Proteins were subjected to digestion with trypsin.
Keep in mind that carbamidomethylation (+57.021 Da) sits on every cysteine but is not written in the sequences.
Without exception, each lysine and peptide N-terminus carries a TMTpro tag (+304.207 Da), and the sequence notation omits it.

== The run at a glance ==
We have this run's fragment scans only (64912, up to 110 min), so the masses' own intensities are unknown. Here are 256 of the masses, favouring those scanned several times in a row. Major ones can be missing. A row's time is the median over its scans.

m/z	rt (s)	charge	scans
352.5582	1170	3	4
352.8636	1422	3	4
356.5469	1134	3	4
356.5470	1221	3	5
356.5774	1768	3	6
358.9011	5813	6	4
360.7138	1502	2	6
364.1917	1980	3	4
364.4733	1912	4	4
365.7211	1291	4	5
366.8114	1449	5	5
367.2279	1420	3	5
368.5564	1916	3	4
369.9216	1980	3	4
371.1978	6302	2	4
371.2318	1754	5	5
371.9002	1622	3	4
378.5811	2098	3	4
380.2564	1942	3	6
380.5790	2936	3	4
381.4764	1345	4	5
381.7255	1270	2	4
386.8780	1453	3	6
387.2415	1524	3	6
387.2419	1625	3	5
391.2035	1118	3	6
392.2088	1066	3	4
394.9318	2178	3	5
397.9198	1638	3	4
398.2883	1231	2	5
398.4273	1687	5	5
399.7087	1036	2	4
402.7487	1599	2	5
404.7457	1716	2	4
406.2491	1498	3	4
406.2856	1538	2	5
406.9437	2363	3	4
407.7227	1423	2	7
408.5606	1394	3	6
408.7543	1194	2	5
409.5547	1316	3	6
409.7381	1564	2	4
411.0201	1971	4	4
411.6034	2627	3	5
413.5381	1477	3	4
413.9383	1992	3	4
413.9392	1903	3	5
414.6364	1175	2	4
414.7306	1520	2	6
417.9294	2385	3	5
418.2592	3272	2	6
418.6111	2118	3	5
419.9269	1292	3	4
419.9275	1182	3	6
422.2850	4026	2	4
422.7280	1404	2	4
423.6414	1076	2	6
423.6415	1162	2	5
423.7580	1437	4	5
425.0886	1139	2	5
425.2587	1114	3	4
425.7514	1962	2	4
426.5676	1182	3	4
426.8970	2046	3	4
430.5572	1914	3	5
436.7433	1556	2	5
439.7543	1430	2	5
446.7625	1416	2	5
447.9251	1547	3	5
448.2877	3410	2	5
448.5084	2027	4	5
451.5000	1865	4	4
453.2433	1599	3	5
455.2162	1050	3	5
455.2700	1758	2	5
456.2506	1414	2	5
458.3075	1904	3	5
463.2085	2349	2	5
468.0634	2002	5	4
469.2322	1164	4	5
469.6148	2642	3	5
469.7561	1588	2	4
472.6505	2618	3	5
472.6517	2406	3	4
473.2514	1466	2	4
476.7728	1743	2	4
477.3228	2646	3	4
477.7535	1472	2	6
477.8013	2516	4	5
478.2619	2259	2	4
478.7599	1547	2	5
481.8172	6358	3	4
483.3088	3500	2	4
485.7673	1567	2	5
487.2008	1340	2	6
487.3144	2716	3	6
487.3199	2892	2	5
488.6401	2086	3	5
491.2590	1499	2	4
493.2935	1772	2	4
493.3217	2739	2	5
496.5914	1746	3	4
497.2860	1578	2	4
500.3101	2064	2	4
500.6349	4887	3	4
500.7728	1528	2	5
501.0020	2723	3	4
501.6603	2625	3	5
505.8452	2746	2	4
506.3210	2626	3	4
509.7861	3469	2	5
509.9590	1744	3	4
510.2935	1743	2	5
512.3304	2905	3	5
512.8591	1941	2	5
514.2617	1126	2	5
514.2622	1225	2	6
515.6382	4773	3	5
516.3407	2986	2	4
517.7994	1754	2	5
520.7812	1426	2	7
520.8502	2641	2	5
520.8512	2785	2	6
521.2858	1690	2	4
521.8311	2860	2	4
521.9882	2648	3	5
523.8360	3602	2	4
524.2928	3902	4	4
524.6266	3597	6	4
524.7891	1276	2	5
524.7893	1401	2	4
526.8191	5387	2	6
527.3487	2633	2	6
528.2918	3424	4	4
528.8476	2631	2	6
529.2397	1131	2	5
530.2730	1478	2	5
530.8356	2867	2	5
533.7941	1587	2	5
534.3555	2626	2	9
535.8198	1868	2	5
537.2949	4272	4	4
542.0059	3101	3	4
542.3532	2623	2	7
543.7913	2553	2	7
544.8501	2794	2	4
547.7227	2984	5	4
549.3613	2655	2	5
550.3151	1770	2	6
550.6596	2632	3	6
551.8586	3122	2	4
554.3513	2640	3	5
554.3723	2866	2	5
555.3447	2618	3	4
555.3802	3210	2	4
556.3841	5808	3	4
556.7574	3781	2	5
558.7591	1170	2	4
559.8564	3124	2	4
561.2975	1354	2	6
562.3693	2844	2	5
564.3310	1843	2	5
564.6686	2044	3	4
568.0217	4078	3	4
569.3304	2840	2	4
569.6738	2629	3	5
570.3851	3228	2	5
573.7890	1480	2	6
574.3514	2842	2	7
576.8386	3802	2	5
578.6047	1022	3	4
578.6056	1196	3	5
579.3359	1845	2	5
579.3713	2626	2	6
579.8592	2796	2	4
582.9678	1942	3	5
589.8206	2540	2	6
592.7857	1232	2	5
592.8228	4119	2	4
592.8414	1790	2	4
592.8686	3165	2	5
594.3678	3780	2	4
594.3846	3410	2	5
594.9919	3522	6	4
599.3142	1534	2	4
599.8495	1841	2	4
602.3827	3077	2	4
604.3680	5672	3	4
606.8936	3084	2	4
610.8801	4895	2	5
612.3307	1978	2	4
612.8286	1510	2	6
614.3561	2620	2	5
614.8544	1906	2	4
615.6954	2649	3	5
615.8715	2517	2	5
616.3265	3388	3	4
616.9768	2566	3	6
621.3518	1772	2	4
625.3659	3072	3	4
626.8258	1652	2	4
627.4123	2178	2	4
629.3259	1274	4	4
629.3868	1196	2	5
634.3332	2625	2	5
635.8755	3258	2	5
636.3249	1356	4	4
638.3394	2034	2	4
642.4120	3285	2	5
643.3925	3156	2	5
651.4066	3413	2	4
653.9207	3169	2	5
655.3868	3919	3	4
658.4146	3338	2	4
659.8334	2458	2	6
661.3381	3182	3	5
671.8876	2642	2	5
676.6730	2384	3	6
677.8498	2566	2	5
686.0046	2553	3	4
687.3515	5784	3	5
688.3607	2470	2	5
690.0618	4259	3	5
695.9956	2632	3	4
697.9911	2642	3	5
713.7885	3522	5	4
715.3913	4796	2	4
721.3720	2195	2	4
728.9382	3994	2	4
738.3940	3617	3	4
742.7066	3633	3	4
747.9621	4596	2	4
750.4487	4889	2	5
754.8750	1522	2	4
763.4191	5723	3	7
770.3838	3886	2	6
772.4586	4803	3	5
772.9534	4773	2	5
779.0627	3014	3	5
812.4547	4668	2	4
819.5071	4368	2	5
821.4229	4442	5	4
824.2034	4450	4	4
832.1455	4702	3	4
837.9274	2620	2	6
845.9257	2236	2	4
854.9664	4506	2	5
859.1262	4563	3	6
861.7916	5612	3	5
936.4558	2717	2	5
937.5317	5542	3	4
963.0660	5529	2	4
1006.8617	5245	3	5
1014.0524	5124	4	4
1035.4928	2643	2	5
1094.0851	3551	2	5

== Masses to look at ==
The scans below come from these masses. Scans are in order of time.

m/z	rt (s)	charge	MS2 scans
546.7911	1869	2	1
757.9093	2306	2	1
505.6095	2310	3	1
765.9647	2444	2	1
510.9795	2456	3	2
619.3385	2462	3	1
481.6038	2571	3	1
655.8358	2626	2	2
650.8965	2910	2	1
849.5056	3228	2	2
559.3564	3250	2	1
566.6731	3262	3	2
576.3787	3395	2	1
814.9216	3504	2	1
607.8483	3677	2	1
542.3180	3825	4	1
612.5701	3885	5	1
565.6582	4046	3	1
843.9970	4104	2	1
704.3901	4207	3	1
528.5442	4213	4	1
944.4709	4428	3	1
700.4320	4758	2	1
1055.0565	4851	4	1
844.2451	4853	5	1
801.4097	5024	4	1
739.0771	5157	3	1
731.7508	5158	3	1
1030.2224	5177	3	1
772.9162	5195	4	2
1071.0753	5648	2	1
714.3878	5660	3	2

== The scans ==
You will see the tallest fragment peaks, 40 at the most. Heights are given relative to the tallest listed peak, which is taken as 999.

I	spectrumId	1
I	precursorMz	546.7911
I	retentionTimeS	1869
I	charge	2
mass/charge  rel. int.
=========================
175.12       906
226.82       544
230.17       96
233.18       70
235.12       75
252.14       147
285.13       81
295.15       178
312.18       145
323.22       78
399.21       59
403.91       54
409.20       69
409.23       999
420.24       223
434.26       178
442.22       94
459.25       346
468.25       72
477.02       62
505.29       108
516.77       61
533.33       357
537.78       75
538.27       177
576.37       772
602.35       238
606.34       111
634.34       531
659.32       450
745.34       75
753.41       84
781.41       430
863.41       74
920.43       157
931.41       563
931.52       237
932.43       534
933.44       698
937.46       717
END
Identified fragments: nothing assigned
Matches: no peptide assigned

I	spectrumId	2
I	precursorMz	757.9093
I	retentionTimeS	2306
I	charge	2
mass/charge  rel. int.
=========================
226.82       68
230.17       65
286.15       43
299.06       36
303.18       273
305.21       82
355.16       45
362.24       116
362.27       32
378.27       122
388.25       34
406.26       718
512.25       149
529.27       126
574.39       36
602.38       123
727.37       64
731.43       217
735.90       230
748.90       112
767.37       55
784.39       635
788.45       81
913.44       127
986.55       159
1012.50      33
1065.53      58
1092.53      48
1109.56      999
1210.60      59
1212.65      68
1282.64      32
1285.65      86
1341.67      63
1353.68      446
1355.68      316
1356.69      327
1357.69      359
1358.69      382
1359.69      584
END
Identified fragments: 303.18 -> y2 | 529.27 -> y4 | 727.37 -> y6 | 784.39 -> y7 | 913.44 -> y8 | 1012.50 -> y9 | 1109.56 -> y10 | 406.26 -> b1 | 602.38 -> b3 | 731.43 -> b4 | 788.45 -> b5 | 986.55 -> b7 | 1212.65 -> b9 | 286.15 -> y2-NH3 | 512.25 -> y4-NH3 | 767.37 -> y7-NH3 | 1092.53 -> y10-NH3 | 378.27 -> a1 | 574.39 -> a3 | 748.90 -> prec-H2O^2 | 355.16 -> int(PEQ) | 305.21 -> cleaved tag
Matches:
* TPVEGPTPEQR (confidence 99%)

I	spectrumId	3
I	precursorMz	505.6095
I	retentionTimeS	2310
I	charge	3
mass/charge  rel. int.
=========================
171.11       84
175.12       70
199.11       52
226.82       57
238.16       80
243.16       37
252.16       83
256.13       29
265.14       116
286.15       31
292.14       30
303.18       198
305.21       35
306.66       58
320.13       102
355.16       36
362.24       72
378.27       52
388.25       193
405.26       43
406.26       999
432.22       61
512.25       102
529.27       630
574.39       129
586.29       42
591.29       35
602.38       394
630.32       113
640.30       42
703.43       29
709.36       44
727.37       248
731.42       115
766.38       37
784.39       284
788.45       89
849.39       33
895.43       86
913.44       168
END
Same neutral mass as scan 2, in a different charge state and at about the same time. The peaks in common include that scan's b3, b4, b5, y2, y4, y6, y7 and y8.
Identified fragments: 175.12 -> y1 | 303.18 -> y2 | 432.22 -> y3 | 529.27 -> y4 | 265.14 -> y4^2 | 630.32 -> y5 | 727.37 -> y6 | 784.39 -> y7 | 913.44 -> y8 | 406.26 -> b1 | 602.38 -> b3 | 731.42 -> b4 | 788.45 -> b5 | 286.15 -> y2-NH3 | 512.25 -> y4-NH3 | 306.66 -> y5-H2O^2 | 709.36 -> y6-H2O | 766.38 -> y7-H2O | 895.43 -> y8-H2O | 378.27 -> a1 | 574.39 -> a3 | 703.43 -> a4 | 171.11 -> int(PT-CO) | 199.11 -> int(PT) | 256.13 -> int(GPT) | 355.16 -> int(PEQ) | 305.21 -> cleaved tag
Matches:
* TPVEGPTPEQR (confidence 99%)

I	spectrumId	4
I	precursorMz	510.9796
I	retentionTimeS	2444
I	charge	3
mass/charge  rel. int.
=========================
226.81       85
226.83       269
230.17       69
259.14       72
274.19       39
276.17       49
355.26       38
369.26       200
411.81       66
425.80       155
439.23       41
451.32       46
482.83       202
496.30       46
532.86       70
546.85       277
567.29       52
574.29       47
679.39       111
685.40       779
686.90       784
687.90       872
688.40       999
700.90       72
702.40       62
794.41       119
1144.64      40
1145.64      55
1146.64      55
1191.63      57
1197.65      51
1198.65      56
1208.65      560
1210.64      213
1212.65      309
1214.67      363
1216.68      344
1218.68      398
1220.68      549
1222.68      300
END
Identified fragments: 276.17 -> y2 | 439.23 -> y3 | 567.29 -> y4 | 794.41 -> y6 | 369.26 -> b1^2 | 425.80 -> b2^2 | 482.83 -> b3^2 | 546.85 -> b4^2 | 259.14 -> y2-NH3
Matches:
* KINQYTR (confidence 90%)

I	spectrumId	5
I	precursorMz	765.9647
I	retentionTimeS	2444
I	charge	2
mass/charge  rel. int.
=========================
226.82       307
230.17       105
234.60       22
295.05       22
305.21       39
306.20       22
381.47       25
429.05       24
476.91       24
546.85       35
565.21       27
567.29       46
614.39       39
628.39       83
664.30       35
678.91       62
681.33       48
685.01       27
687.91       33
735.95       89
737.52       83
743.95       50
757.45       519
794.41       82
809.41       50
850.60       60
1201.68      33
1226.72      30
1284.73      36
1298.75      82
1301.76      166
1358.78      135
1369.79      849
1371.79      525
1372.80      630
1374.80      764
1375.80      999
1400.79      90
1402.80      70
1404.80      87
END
The same neutral mass as scan 4, in a different charge state and at about the same time. Shared peaks include that scan's b4^2, y4 and y6.
Identified fragments: 567.29 -> y4 | 681.33 -> y5 | 794.41 -> y6 | 737.52 -> b1 | 850.60 -> b2 | 546.85 -> b4^2 | 628.39 -> b5^2 | 678.91 -> b6^2 | 664.30 -> y5-NH3 | 757.45 -> prec-NH3^2 | 305.21 -> cleaved tag
Matches:
* KINQYTR (confidence 99%)

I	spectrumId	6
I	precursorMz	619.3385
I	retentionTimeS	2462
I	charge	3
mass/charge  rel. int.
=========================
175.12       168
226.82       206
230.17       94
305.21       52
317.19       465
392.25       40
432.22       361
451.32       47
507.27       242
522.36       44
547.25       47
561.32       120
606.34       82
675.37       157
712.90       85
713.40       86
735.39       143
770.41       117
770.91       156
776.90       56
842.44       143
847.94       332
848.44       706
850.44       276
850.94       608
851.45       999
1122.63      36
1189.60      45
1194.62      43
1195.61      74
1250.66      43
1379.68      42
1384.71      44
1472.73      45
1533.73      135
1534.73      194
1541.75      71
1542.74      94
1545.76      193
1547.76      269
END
Identified fragments: 175.12 -> y1 | 317.19 -> y3 | 432.22 -> y4 | 547.25 -> y5 | 561.32 -> y8^2 | 1250.66 -> y9 | 675.37 -> y10^2 | 392.25 -> b1 | 507.27 -> b2 | 606.34 -> b3 | 735.39 -> b4 | 712.90 -> b8^2 | 770.41 -> b9^2 | 305.21 -> cleaved tag | 713.40 -> b8^2 13C | 770.91 -> b9^2 13C
Matches:
* SDVQ[+0.9840]AAKDDAAR (confidence 99%)

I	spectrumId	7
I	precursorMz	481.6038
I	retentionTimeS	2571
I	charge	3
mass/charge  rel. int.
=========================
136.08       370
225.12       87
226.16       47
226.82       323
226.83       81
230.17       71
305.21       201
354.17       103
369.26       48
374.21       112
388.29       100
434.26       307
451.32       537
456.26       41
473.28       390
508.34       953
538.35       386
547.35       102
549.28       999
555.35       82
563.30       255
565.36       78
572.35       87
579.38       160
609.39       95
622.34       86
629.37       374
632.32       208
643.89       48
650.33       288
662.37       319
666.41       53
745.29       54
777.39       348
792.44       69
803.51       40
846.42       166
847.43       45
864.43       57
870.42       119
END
Identified fragments: 451.32 -> y1 | 226.16 -> y1^2 | 508.34 -> y2 | 579.38 -> y3 | 666.41 -> y4 | 434.26 -> b1 | 549.28 -> b2 | 662.37 -> b3 | 777.39 -> b4 | 864.43 -> b5 | 846.42 -> b5-H2O | 305.21 -> cleaved tag
Matches:
* EDIDSAGK (confidence 99%)
Probable co-eluting peptide: EESYGVVQAR, charge 3, m/z 481.26; its peaks: 374.21 -> y3 | 473.28 -> y4 | 563.30 -> b2 | 572.35 -> y5 | 629.37 -> y6 | 650.33 -> b3 | 792.44 -> y7 | 870.42 -> b5

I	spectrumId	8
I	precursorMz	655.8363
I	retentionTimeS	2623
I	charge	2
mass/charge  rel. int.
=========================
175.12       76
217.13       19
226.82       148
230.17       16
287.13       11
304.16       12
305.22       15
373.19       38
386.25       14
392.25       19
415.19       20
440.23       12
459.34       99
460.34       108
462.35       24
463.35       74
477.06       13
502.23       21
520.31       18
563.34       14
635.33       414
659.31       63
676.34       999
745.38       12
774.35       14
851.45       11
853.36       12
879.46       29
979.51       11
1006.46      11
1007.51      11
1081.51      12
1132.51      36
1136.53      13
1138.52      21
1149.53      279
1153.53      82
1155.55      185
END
Identified fragments: 175.12 -> y1 | 304.16 -> y2 | 676.34 -> y5 | 392.25 -> b1 | 520.31 -> b2 | 635.33 -> b3 | 879.46 -> b5 | 1007.51 -> b6 | 287.13 -> y2-NH3 | 415.19 -> y3-NH3 | 659.31 -> y5-NH3 | 774.35 -> y6-NH3 | 851.45 -> a5 | 373.19 -> int(PFQ) | 502.23 -> int(PFQE) | 305.22 -> cleaved tag
Matches:
* SQDPFQER (confidence 99%)

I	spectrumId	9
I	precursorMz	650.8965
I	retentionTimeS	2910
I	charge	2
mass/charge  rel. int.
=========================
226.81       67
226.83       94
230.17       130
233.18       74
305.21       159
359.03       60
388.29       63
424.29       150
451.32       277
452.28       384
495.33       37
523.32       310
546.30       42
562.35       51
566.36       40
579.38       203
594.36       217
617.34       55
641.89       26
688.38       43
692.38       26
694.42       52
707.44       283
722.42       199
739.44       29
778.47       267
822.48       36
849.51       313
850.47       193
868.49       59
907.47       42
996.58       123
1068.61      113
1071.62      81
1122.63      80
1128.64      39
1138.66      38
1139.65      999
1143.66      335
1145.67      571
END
Identified fragments: 451.32 -> y1 | 579.38 -> y2 | 707.44 -> y4 | 778.47 -> y5 | 849.51 -> y6 | 452.28 -> b1 | 523.32 -> b2 | 594.36 -> b3 | 722.42 -> b5 | 850.47 -> b6 | 562.35 -> y2-NH3 | 424.29 -> a1 | 495.33 -> a2 | 566.36 -> a3 | 694.42 -> a5 | 822.48 -> a6 | 641.89 -> prec-H2O^2 | 305.21 -> cleaved tag
Matches:
* FAAGAQK (confidence 99%)

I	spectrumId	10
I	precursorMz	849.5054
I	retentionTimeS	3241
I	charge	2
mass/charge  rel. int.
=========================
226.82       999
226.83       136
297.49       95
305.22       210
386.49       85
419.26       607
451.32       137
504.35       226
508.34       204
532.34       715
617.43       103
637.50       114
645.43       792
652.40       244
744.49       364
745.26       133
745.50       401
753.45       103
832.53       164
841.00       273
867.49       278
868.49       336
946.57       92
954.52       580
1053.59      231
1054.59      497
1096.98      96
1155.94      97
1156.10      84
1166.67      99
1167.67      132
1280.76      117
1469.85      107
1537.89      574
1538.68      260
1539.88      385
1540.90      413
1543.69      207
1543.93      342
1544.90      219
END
Identified fragments: 451.32 -> y1 | 508.34 -> y2 | 652.40 -> y4 | 753.45 -> y5 | 867.49 -> y7 | 954.52 -> y8 | 1053.59 -> y9 | 1166.67 -> y10 | 419.26 -> b1 | 532.34 -> b2 | 645.43 -> b3 | 744.49 -> b4 | 504.35 -> a2 | 617.43 -> a3 | 841.00 -> prec-NH3^2 | 305.22 -> cleaved tag | 1167.67 -> y10 13C
Matches:
* NIIVSGGTGSGK (confidence 99%)

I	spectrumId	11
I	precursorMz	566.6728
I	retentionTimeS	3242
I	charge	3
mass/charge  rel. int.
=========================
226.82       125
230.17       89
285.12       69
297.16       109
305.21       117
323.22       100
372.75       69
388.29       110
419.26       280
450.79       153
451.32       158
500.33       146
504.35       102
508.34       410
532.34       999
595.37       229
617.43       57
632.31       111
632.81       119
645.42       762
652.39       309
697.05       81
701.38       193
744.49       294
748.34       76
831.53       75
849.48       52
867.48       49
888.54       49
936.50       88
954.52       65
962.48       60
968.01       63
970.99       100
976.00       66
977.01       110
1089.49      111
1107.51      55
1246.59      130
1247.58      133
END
The same neutral mass as scan 10, at another charge and at about the same time. Shared peaks include that scan's b2, b3, b4, y1, y2, y4, y7 and y8.
Identified fragments: 451.32 -> y1 | 508.34 -> y2 | 595.37 -> y3 | 652.39 -> y4 | 867.48 -> y7 | 954.52 -> y8 | 419.26 -> b1 | 532.34 -> b2 | 645.42 -> b3 | 744.49 -> b4 | 831.53 -> b5 | 888.54 -> b6 | 849.48 -> y7-H2O | 936.50 -> y8-H2O | 504.35 -> a2 | 617.43 -> a3 | 305.21 -> cleaved tag
Matches:
* NIIVSGGTGSGK (confidence 99%)

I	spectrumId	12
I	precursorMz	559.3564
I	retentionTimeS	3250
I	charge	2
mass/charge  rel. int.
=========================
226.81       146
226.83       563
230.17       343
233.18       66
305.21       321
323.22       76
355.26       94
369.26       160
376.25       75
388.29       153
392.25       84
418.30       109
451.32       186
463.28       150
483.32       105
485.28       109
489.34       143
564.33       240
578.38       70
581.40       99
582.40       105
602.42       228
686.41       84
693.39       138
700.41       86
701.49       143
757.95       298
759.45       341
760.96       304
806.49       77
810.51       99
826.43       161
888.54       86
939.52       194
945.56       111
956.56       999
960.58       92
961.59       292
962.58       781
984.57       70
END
Identified fragments: 700.41 -> y6 | 418.30 -> b1 | 489.34 -> b2 | 602.42 -> b3 | 701.49 -> b4 | 305.21 -> cleaved tag
Matches:
* LAIVQNR (confidence 90%)

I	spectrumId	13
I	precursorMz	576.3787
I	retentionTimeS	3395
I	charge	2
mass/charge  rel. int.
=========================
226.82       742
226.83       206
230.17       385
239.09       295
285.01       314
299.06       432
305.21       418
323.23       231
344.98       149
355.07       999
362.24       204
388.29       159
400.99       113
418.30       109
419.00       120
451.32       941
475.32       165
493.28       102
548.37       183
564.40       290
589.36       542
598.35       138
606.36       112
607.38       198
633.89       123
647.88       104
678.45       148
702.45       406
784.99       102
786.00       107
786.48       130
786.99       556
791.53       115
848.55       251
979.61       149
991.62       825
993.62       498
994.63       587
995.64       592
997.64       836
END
Identified fragments: nothing assigned
Matches: unidentified

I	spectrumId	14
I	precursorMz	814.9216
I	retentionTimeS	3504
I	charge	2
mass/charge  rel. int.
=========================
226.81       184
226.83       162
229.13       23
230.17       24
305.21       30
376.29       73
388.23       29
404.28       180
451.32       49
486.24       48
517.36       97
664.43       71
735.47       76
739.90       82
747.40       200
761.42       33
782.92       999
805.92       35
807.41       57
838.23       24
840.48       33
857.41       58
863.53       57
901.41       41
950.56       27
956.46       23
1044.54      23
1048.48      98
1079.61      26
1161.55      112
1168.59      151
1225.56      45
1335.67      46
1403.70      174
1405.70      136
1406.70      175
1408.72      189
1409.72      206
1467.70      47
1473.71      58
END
Identified fragments: 1225.56 -> y10 | 404.28 -> b1 | 517.36 -> b2 | 664.43 -> b3 | 735.47 -> b4 | 863.53 -> b5 | 950.56 -> b6 | 1079.61 -> b7 | 486.24 -> y4-CH4SO | 901.41 -> y8-CH4SO | 1048.48 -> y9-CH4SO | 376.29 -> a1 | 782.92 -> prec-CH4SO^2 | 805.92 -> prec-H2O^2 | 305.21 -> cleaved tag
Matches:
* VLFAQSEM[+15.9949]NNR (confidence 99%)

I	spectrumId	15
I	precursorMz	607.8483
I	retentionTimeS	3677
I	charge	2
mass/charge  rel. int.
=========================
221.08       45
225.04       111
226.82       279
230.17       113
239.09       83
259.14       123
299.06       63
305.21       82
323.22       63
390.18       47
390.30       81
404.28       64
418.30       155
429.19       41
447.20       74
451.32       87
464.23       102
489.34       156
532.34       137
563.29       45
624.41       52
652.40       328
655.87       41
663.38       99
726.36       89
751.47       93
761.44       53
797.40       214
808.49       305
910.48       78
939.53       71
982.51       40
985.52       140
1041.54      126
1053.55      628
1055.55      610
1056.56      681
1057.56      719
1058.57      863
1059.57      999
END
Identified fragments: 464.23 -> y4 | 563.29 -> y5 | 726.36 -> y6 | 797.40 -> y7 | 418.30 -> b1 | 489.34 -> b2 | 652.40 -> b3 | 751.47 -> b4 | 808.49 -> b5 | 939.53 -> b6 | 259.14 -> y2-NH3 | 390.18 -> y3-NH3 | 447.20 -> y4-NH3 | 390.30 -> a1 | 624.41 -> a3 | 305.21 -> cleaved tag
Matches:
* LAYVGMTR (confidence 99%)

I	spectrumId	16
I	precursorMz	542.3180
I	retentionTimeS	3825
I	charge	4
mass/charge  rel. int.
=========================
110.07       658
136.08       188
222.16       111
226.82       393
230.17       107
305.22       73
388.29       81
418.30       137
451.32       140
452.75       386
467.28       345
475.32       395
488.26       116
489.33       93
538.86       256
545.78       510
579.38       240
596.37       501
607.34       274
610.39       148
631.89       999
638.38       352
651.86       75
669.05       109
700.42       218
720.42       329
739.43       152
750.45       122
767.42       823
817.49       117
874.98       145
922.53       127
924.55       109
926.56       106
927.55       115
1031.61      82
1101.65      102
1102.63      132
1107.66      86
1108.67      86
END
Identified fragments: 489.33 -> y6^2 | 538.86 -> y7^2 | 596.37 -> y8^2 | 631.89 -> y9^2 | 700.42 -> y10^2 | 467.28 -> y10^3 | 874.98 -> y13^2 | 418.30 -> b1 | 475.32 -> b2 | 638.38 -> b3 | 767.42 -> b4 | 452.75 -> b5^2 | 488.26 -> b6^2 | 545.78 -> b7^2 | 651.86 -> b9^2 | 610.39 -> a3 | 739.43 -> a4 | 110.07 -> immonium H | 136.08 -> immonium Y | 305.22 -> cleaved tag
Matches:
* LGYEHADVLSLGKR (confidence 99%)

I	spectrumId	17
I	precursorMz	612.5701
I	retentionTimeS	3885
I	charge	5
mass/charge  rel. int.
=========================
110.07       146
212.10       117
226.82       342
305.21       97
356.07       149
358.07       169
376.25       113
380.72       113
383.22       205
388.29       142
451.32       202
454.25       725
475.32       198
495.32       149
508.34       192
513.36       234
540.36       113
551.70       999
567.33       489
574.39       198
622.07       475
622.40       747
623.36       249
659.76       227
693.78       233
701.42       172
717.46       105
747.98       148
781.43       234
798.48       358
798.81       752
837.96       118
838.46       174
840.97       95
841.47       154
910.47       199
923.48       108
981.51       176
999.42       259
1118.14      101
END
Identified fragments: 383.22 -> y3 | 454.25 -> y4 | 567.33 -> y5 | 781.43 -> y7 | 910.47 -> y8 | 981.51 -> y9 | 376.25 -> b1 | 475.32 -> b2 | 574.39 -> b3 | 513.36 -> b6^3 | 551.70 -> b7^3 | 622.07 -> b9^3 | 659.76 -> b10^3 | 798.48 -> b14^3 | 212.10 -> int(PN) | 110.07 -> immonium H | 305.21 -> cleaved tag | 622.40 -> b9^3 13C | 798.81 -> b14^3 13C
Matches:
* AVVVKKDPNLTAEDVIAHAR (confidence 99%)

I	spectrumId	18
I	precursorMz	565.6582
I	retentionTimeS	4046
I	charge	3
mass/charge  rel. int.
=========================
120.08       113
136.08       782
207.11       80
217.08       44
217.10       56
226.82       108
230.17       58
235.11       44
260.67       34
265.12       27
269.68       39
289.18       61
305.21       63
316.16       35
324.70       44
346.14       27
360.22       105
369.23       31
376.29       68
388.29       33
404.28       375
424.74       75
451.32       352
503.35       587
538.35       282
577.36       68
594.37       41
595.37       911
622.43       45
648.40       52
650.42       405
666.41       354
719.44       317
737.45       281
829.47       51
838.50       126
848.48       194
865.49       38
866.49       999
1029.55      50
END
Identified fragments: 451.32 -> y1 | 538.35 -> y2 | 269.68 -> y2^2 | 595.37 -> y3 | 666.41 -> y4 | 829.47 -> y5 | 404.28 -> b1 | 503.35 -> b2 | 650.42 -> b3 | 737.45 -> b4 | 866.49 -> b5 | 1029.55 -> b6 | 260.67 -> y2-H2O^2 | 577.36 -> y3-H2O | 289.18 -> y3-H2O^2 | 648.40 -> y4-H2O | 324.70 -> y4-H2O^2 | 719.44 -> b4-H2O | 848.48 -> b5-H2O | 376.29 -> a1 | 622.43 -> a3 | 838.50 -> a5 | 207.11 -> int(FS-CO) | 217.08 -> int(SE) | 217.10 -> int(FS-H2O) | 235.11 -> int(FS) | 120.08 -> immonium F | 136.08 -> immonium Y | 305.21 -> cleaved tag
Matches:
* VVFSEYAGSK (confidence 99%)

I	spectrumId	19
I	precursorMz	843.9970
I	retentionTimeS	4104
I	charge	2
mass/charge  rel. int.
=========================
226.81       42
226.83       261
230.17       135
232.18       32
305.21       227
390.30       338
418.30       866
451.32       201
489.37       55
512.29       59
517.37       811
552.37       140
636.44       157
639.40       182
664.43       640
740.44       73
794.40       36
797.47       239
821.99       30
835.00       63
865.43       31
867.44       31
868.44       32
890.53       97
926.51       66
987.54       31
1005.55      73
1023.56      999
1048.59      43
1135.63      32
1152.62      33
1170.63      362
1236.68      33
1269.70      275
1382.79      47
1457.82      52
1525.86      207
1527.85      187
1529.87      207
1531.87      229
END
Identified fragments: 451.32 -> y1 | 552.37 -> y2 | 639.40 -> y3 | 740.44 -> y4 | 797.47 -> y5 | 926.51 -> y6 | 1023.56 -> y7 | 512.29 -> y7^2 | 1170.63 -> y8 | 1269.70 -> y9 | 418.30 -> b1 | 517.37 -> b2 | 664.43 -> b3 | 890.53 -> b5 | 1048.59 -> b7 | 1135.63 -> b8 | 1236.68 -> b9 | 1005.55 -> y7-H2O | 1152.62 -> y8-H2O | 390.30 -> a1 | 489.37 -> a2 | 636.44 -> a3 | 835.00 -> prec-H2O^2 | 305.21 -> cleaved tag
Matches:
* IVFPEGTSTK (confidence 99%)

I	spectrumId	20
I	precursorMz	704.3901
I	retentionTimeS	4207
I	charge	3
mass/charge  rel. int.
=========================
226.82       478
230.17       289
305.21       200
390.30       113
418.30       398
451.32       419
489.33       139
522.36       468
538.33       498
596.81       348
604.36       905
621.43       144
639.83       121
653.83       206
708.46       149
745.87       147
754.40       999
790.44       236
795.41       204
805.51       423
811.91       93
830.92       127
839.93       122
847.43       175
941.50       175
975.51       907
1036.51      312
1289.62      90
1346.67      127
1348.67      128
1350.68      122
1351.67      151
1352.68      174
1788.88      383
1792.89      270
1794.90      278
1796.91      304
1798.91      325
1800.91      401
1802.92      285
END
Identified fragments: 451.32 -> y1 | 522.36 -> y2 | 621.43 -> y3 | 708.46 -> y4 | 805.51 -> y5 | 538.33 -> y7^2 | 754.40 -> y10^2 | 811.91 -> y11^2 | 847.43 -> y12^2 | 418.30 -> b1 | 489.33 -> b2 | 604.36 -> b3 | 790.44 -> b4 | 1036.51 -> b6 | 596.81 -> b7^2 | 653.83 -> b8^2 | 745.87 -> b10^2 | 795.41 -> b11^2 | 830.92 -> b12^2 | 1289.62 -> b8-NH3 | 390.30 -> a1 | 305.21 -> cleaved tag
Matches:
* LADWMDRNPSVAK (confidence 99%)

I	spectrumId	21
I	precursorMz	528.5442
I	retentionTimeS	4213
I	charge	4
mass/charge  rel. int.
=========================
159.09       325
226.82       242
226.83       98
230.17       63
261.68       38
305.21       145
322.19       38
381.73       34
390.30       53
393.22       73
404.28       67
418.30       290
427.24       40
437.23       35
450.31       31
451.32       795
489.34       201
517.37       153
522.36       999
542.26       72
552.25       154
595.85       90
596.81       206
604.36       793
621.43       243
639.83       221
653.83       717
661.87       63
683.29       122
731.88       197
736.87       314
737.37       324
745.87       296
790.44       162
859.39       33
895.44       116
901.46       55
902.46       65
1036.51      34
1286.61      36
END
The same neutral mass as scan 20, at another charge and at about the same time. The peaks in common include scan 20's b4, b6, b7^2, b8^2, b10^2, y1, y2 and y3.
Identified fragments: 451.32 -> y1 | 522.36 -> y2 | 261.68 -> y2^2 | 621.43 -> y3 | 595.85 -> y8^2 | 418.30 -> b1 | 489.34 -> b2 | 604.36 -> b3 | 790.44 -> b4 | 1036.51 -> b6 | 596.81 -> b7^2 | 653.83 -> b8^2 | 745.87 -> b10^2 | 736.87 -> b10-H2O^2 | 390.30 -> a1 | 159.09 -> immonium W | 305.21 -> cleaved tag | 737.37 -> b10-H2O^2 13C
Matches:
* LADWMDRNPSVAK (confidence 99%)

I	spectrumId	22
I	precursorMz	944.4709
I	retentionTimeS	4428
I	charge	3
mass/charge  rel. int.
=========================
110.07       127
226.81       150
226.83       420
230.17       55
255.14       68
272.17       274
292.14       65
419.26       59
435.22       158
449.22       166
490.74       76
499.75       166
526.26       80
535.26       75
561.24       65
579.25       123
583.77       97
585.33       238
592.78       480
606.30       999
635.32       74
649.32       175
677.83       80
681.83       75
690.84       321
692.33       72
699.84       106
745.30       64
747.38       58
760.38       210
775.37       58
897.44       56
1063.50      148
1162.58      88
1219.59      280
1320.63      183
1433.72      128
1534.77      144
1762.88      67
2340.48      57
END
Identified fragments: 272.17 -> y2 | 585.33 -> y5 | 1063.50 -> y9 | 1162.58 -> y10 | 1219.59 -> y11 | 1320.63 -> y12 | 1433.72 -> y13 | 1534.77 -> y14 | 1762.88 -> y16 | 606.30 -> b3 | 760.38 -> b5 | 897.44 -> b6 | 449.22 -> b6^2 | 499.75 -> b7^2 | 535.26 -> b8^2 | 592.78 -> b9^2 | 649.32 -> b10^2 | 699.84 -> b11^2 | 255.14 -> y2-NH3 | 490.74 -> b7-H2O^2 | 526.26 -> b8-H2O^2 | 583.77 -> b9-H2O^2 | 690.84 -> b11-H2O^2 | 747.38 -> b12-H2O^2 | 292.14 -> int(PGH) | 579.25 -> int(PGHTAD) | 110.07 -> immonium H
Matches:
* ADDPGHTADLTLTGVYEADLAEPR (confidence 99%)

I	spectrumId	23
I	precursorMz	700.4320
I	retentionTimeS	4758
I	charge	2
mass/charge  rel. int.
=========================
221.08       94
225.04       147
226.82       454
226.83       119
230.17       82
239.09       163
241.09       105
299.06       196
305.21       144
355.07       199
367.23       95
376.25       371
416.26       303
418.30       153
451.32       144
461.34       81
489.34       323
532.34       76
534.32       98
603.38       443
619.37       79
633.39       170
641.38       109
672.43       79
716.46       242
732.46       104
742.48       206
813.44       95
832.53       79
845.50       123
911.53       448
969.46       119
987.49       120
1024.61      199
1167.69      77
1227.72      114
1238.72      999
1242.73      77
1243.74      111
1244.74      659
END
Identified fragments: 416.26 -> y4 | 911.53 -> y9 | 1024.61 -> y10 | 376.25 -> b1 | 489.34 -> b2 | 742.48 -> b5 | 461.34 -> a2 | 367.23 -> int(LPGV) | 305.21 -> cleaved tag
Matches:
* ALPGVLEGIAR (confidence 75%)

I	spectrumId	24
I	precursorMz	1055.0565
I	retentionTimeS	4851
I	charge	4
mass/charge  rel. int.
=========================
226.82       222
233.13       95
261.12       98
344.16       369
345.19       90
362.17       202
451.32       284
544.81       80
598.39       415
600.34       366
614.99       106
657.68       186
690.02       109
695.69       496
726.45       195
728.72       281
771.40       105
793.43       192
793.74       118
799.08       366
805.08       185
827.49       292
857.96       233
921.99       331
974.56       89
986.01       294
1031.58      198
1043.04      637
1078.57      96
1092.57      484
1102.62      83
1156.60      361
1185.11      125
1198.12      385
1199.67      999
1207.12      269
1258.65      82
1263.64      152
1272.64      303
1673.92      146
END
Identified fragments: 451.32 -> y1 | 598.39 -> y2 | 726.45 -> y3 | 827.49 -> y4 | 974.56 -> y5 | 1031.58 -> y6 | 1102.62 -> y7 | 1199.67 -> y8 | 600.34 -> y8^2 | 1673.92 -> y12 | 544.81 -> b6^2 | 857.96 -> b12^2 | 921.99 -> b13^2 | 614.99 -> b13^3 | 986.01 -> b14^2 | 657.68 -> b14^3 | 1043.04 -> b15^2 | 695.69 -> b15^3 | 1092.57 -> b16^2 | 728.72 -> b16^3 | 1156.60 -> b17^2 | 771.40 -> b17^3 | 1207.12 -> b18^2 | 805.08 -> b18^3 | 1272.64 -> b19^2 | 1198.12 -> b18-H2O^2 | 1263.64 -> b19-H2O^2 | 233.13 -> int(PY-CO) | 261.12 -> int(PY) | 344.16 -> int(PYT-H2O) | 362.17 -> int(PYT)
Matches:
* YVEVHRPLSAEEQQNVQTMPYTLPAGFTQFK (confidence 99%)

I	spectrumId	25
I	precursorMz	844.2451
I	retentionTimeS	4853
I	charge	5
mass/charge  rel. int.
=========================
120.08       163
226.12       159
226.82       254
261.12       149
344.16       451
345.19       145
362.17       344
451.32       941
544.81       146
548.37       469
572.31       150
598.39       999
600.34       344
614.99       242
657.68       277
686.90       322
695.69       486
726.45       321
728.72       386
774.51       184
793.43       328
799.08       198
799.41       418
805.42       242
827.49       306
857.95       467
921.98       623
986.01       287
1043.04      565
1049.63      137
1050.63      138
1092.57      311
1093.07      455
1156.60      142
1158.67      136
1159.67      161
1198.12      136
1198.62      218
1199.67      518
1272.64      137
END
Same neutral mass as scan 24, in a different charge state and at about the same time. The peaks in common include that scan's b17^2, b19^2, y1, y2, y3, y4, y8 and y8^2.
Identified fragments: 451.32 -> y1 | 598.39 -> y2 | 726.45 -> y3 | 827.49 -> y4 | 1199.67 -> y8 | 600.34 -> y8^2 | 544.81 -> b6^2 | 793.43 -> b11^2 | 857.95 -> b12^2 | 572.31 -> b12^3 | 921.98 -> b13^2 | 614.99 -> b13^3 | 986.01 -> b14^2 | 657.68 -> b14^3 | 1043.04 -> b15^2 | 695.69 -> b15^3 | 1092.57 -> b16^2 | 728.72 -> b16^3 | 1156.60 -> b17^2 | 1272.64 -> b19^2 | 1198.12 -> b18-H2O^2 | 1198.62 -> b18-NH3^2 | 226.12 -> int(PAG) | 261.12 -> int(PY) | 344.16 -> int(PYT-H2O) | 362.17 -> int(PYT) | 120.08 -> immonium F | 1093.07 -> b16^2 13C
Matches:
* YVEVHRPLSAEEQQNVQTMPYTLPAGFTQFK (confidence 90%)

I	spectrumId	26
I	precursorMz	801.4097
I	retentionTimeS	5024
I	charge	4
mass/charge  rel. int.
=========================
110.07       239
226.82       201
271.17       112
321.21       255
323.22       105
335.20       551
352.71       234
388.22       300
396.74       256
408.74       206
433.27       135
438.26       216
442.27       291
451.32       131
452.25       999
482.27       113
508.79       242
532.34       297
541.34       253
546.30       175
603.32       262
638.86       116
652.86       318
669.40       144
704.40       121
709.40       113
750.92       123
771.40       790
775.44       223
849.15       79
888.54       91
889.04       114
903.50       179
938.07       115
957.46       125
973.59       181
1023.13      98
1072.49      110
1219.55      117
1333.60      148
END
Identified fragments: 771.40 -> y6 | 957.46 -> y8 | 1072.49 -> y9 | 1219.55 -> y10 | 1333.60 -> y11 | 433.27 -> b1 | 532.34 -> b2 | 669.40 -> b3 | 335.20 -> b3^2 | 408.74 -> b4^2 | 482.27 -> b5^2 | 546.30 -> b6^2 | 603.32 -> b7^2 | 652.86 -> b8^2 | 709.40 -> b9^2 | 750.92 -> b10-H2O^2 | 110.07 -> immonium H
Matches:
* QVHFFQNVITITHNFDADPEEIQR (confidence 99%)

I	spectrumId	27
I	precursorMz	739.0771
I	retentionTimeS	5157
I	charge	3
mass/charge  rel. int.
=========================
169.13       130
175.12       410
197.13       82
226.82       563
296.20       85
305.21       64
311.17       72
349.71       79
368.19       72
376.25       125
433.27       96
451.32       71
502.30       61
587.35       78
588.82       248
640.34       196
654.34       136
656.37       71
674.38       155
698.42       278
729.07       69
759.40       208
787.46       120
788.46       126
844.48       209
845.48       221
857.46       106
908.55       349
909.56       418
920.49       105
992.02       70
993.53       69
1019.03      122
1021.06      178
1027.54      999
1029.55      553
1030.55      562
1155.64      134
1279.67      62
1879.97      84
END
Identified fragments: nothing assigned
Matches: unidentified

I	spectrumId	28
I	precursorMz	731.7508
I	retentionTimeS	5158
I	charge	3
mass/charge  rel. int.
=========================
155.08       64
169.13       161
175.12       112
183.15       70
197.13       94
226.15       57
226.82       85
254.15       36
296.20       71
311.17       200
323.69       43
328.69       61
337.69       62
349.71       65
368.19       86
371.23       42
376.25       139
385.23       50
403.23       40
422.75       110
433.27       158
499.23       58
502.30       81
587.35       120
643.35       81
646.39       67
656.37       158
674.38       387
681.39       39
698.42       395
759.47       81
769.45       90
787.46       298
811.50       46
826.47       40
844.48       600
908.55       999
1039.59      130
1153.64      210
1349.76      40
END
Identified fragments: 175.12 -> y1 | 403.23 -> y3 | 502.30 -> y4 | 698.42 -> y6 | 349.71 -> y6^2 | 811.50 -> y7 | 908.55 -> y8 | 1039.59 -> y9 | 1153.64 -> y10 | 1349.76 -> y12 | 376.25 -> b1 | 433.27 -> b2 | 587.35 -> b4 | 674.38 -> b5 | 787.46 -> b6 | 844.48 -> b7 | 681.39 -> y6-NH3 | 656.37 -> b5-H2O | 769.45 -> b6-H2O | 826.47 -> b7-H2O | 646.39 -> a5 | 759.47 -> a6 | 155.08 -> int(GP) | 169.13 -> int(PV-CO) | 197.13 -> int(PV) | 254.15 -> int(GPV) | 296.20 -> int(PVV) | 311.17 -> int(PVN) | 368.19 -> int(GPVN)
Matches:
* AGPGSLGPVNMPIPVVIDR (confidence 99%)

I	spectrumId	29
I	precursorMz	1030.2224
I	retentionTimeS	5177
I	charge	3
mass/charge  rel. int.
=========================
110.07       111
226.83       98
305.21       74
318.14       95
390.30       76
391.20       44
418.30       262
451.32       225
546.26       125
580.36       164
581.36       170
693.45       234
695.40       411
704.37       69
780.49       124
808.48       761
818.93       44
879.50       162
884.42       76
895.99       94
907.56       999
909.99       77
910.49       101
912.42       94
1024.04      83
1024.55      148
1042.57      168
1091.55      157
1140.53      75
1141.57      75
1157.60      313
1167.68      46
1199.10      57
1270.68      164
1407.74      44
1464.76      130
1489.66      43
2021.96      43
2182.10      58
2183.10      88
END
Identified fragments: 451.32 -> y1 | 580.36 -> y2 | 693.45 -> y3 | 1042.57 -> y6 | 1157.60 -> y7 | 1270.68 -> y8 | 1407.74 -> y9 | 704.37 -> y9^2 | 1464.76 -> y10 | 818.93 -> y12^2 | 2182.10 -> y17 | 1091.55 -> y17^2 | 418.30 -> b1 | 581.36 -> b2 | 695.40 -> b3 | 808.48 -> b4 | 907.56 -> b5 | 909.99 -> b14^2 | 1024.04 -> b16^2 | 390.30 -> a1 | 780.49 -> a4 | 1024.55 -> prec-NH3^3 | 318.14 -> int(PYG) | 391.20 -> int(YNI) | 546.26 -> int(PYGID) | 110.07 -> immonium H | 305.21 -> cleaved tag | 910.49 -> b14^2 13C | 2183.10 -> y17 13C
Matches:
* LYNIVPYGIDATGHIDYADLEK (confidence 99%)

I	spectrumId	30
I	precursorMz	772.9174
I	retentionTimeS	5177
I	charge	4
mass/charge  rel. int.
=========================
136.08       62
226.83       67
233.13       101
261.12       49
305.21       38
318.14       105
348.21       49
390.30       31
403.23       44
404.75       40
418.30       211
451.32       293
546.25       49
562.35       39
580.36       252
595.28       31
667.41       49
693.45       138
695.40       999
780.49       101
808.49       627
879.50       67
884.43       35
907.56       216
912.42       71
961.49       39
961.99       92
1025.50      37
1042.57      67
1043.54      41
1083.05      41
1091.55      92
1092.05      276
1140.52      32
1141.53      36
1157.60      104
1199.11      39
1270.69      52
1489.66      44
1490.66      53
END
Same neutral mass as scan 29, at another charge and at about the same time. The peaks in common include scan 29's b5, y1, y2, y3, y6, y7, y8 and y17^2.
Identified fragments: 451.32 -> y1 | 580.36 -> y2 | 693.45 -> y3 | 879.50 -> y5 | 1042.57 -> y6 | 1157.60 -> y7 | 1270.69 -> y8 | 961.49 -> y15^2 | 1091.55 -> y17^2 | 418.30 -> b1 | 695.40 -> b3 | 808.49 -> b4 | 907.56 -> b5 | 562.35 -> y2-H2O | 1083.05 -> y17-NH3^2 | 390.30 -> a1 | 667.41 -> a3 | 780.49 -> a4 | 233.13 -> int(PY-CO) | 261.12 -> int(PY) | 318.14 -> int(PYG) | 546.25 -> int(PYGID) | 136.08 -> immonium Y | 305.21 -> cleaved tag
Matches:
* LYNIVPYGIDATGHIDYADLEK (confidence 85%)
* LYNIVPYGIDATGHIDYDALEK (confidence 10%)

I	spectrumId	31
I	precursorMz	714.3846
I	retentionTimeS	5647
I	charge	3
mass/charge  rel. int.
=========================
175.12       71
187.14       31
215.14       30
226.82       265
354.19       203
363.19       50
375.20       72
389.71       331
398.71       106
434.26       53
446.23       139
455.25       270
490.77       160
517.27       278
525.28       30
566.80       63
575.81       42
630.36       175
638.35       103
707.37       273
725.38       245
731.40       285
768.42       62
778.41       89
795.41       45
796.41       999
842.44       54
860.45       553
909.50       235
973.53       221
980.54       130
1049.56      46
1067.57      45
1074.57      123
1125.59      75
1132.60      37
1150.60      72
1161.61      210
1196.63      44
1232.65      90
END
Identified fragments: 175.12 -> y1 | 375.20 -> y3 | 446.23 -> y4 | 517.27 -> y5 | 630.36 -> y6 | 731.40 -> y7 | 860.45 -> y8 | 973.53 -> y9 | 1074.57 -> y10 | 1161.61 -> y11 | 1232.65 -> y12 | 434.26 -> b1 | 638.35 -> b3 | 725.38 -> b4 | 796.41 -> b5 | 909.50 -> b6 | 980.54 -> b7 | 1067.57 -> b8 | 842.44 -> y8-H2O | 707.37 -> b4-H2O | 778.41 -> b5-H2O | 1049.56 -> b8-H2O | 1150.60 -> b9-H2O | 768.42 -> a5 | 187.14 -> int(TI-CO) | 215.14 -> int(TI)
Matches:
* EGFSALASTIETLAAAER (confidence 99%)

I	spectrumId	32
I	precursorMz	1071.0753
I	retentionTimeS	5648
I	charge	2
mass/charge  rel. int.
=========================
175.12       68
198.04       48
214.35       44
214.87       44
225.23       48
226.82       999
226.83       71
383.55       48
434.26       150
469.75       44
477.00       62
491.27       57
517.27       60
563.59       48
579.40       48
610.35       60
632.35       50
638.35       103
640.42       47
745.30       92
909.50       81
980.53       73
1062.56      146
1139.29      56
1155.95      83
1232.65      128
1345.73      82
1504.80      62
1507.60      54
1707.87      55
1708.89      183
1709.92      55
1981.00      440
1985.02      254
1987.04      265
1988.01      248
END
The same neutral mass as scan 31, at another charge and at about the same time. The peaks in common include scan 31's b1, b3, b6, b7, y1, y5 and y12.
Identified fragments: 175.12 -> y1 | 517.27 -> y5 | 1232.65 -> y12 | 1345.73 -> y13 | 1707.87 -> y17 | 434.26 -> b1 | 491.27 -> b2 | 638.35 -> b3 | 909.50 -> b6 | 980.53 -> b7 | 610.35 -> a3 | 1062.56 -> prec-NH3^2
Matches:
* EGFSALASTIETLAAAER (confidence 90%)

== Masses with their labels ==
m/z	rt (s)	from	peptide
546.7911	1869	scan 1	not assigned
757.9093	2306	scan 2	TPVEGPTPEQR
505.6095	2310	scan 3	TPVEGPTPEQR
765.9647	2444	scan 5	KINQYTR
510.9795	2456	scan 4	KINQYTR
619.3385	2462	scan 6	SDVQ[+0.9840]AAKDDAAR
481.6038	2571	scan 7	EDIDSAGK
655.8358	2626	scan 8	SQDPFQER
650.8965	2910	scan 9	FAAGAQK
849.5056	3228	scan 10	NIIVSGGTGSGK
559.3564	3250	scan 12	LAIVQNR
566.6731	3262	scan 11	NIIVSGGTGSGK
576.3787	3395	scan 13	not assigned
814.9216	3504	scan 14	VLFAQSEM[+15.9949]NNR
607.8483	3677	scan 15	LAYVGMTR
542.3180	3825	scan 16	LGYEHADVLSLGKR
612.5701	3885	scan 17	AVVVKKDPNLTAEDVIAHAR
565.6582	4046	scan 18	VVFSEYAGSK
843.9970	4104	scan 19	IVFPEGTSTK
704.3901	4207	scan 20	LADWMDRNPSVAK
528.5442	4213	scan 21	LADWMDRNPSVAK
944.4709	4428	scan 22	ADDPGHTADLTLTGVYEADLAEPR
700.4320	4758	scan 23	ALPGVLEGIAR (uncertain)
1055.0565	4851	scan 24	YVEVHRPLSAEEQQNVQTMPYTLPAGFTQFK
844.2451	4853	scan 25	YVEVHRPLSAEEQQNVQTMPYTLPAGFTQFK
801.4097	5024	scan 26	QVHFFQNVITITHNFDADPEEIQR
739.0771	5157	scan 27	not assigned
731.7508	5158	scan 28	AGPGSLGPVNMPIPVVIDR
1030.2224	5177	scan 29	LYNIVPYGIDATGHIDYADLEK
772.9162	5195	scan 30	LYNIVPYGIDATGHIDYADLEK
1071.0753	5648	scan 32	EGFSALASTIETLAAAER
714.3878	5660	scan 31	EGFSALASTIETLAAAER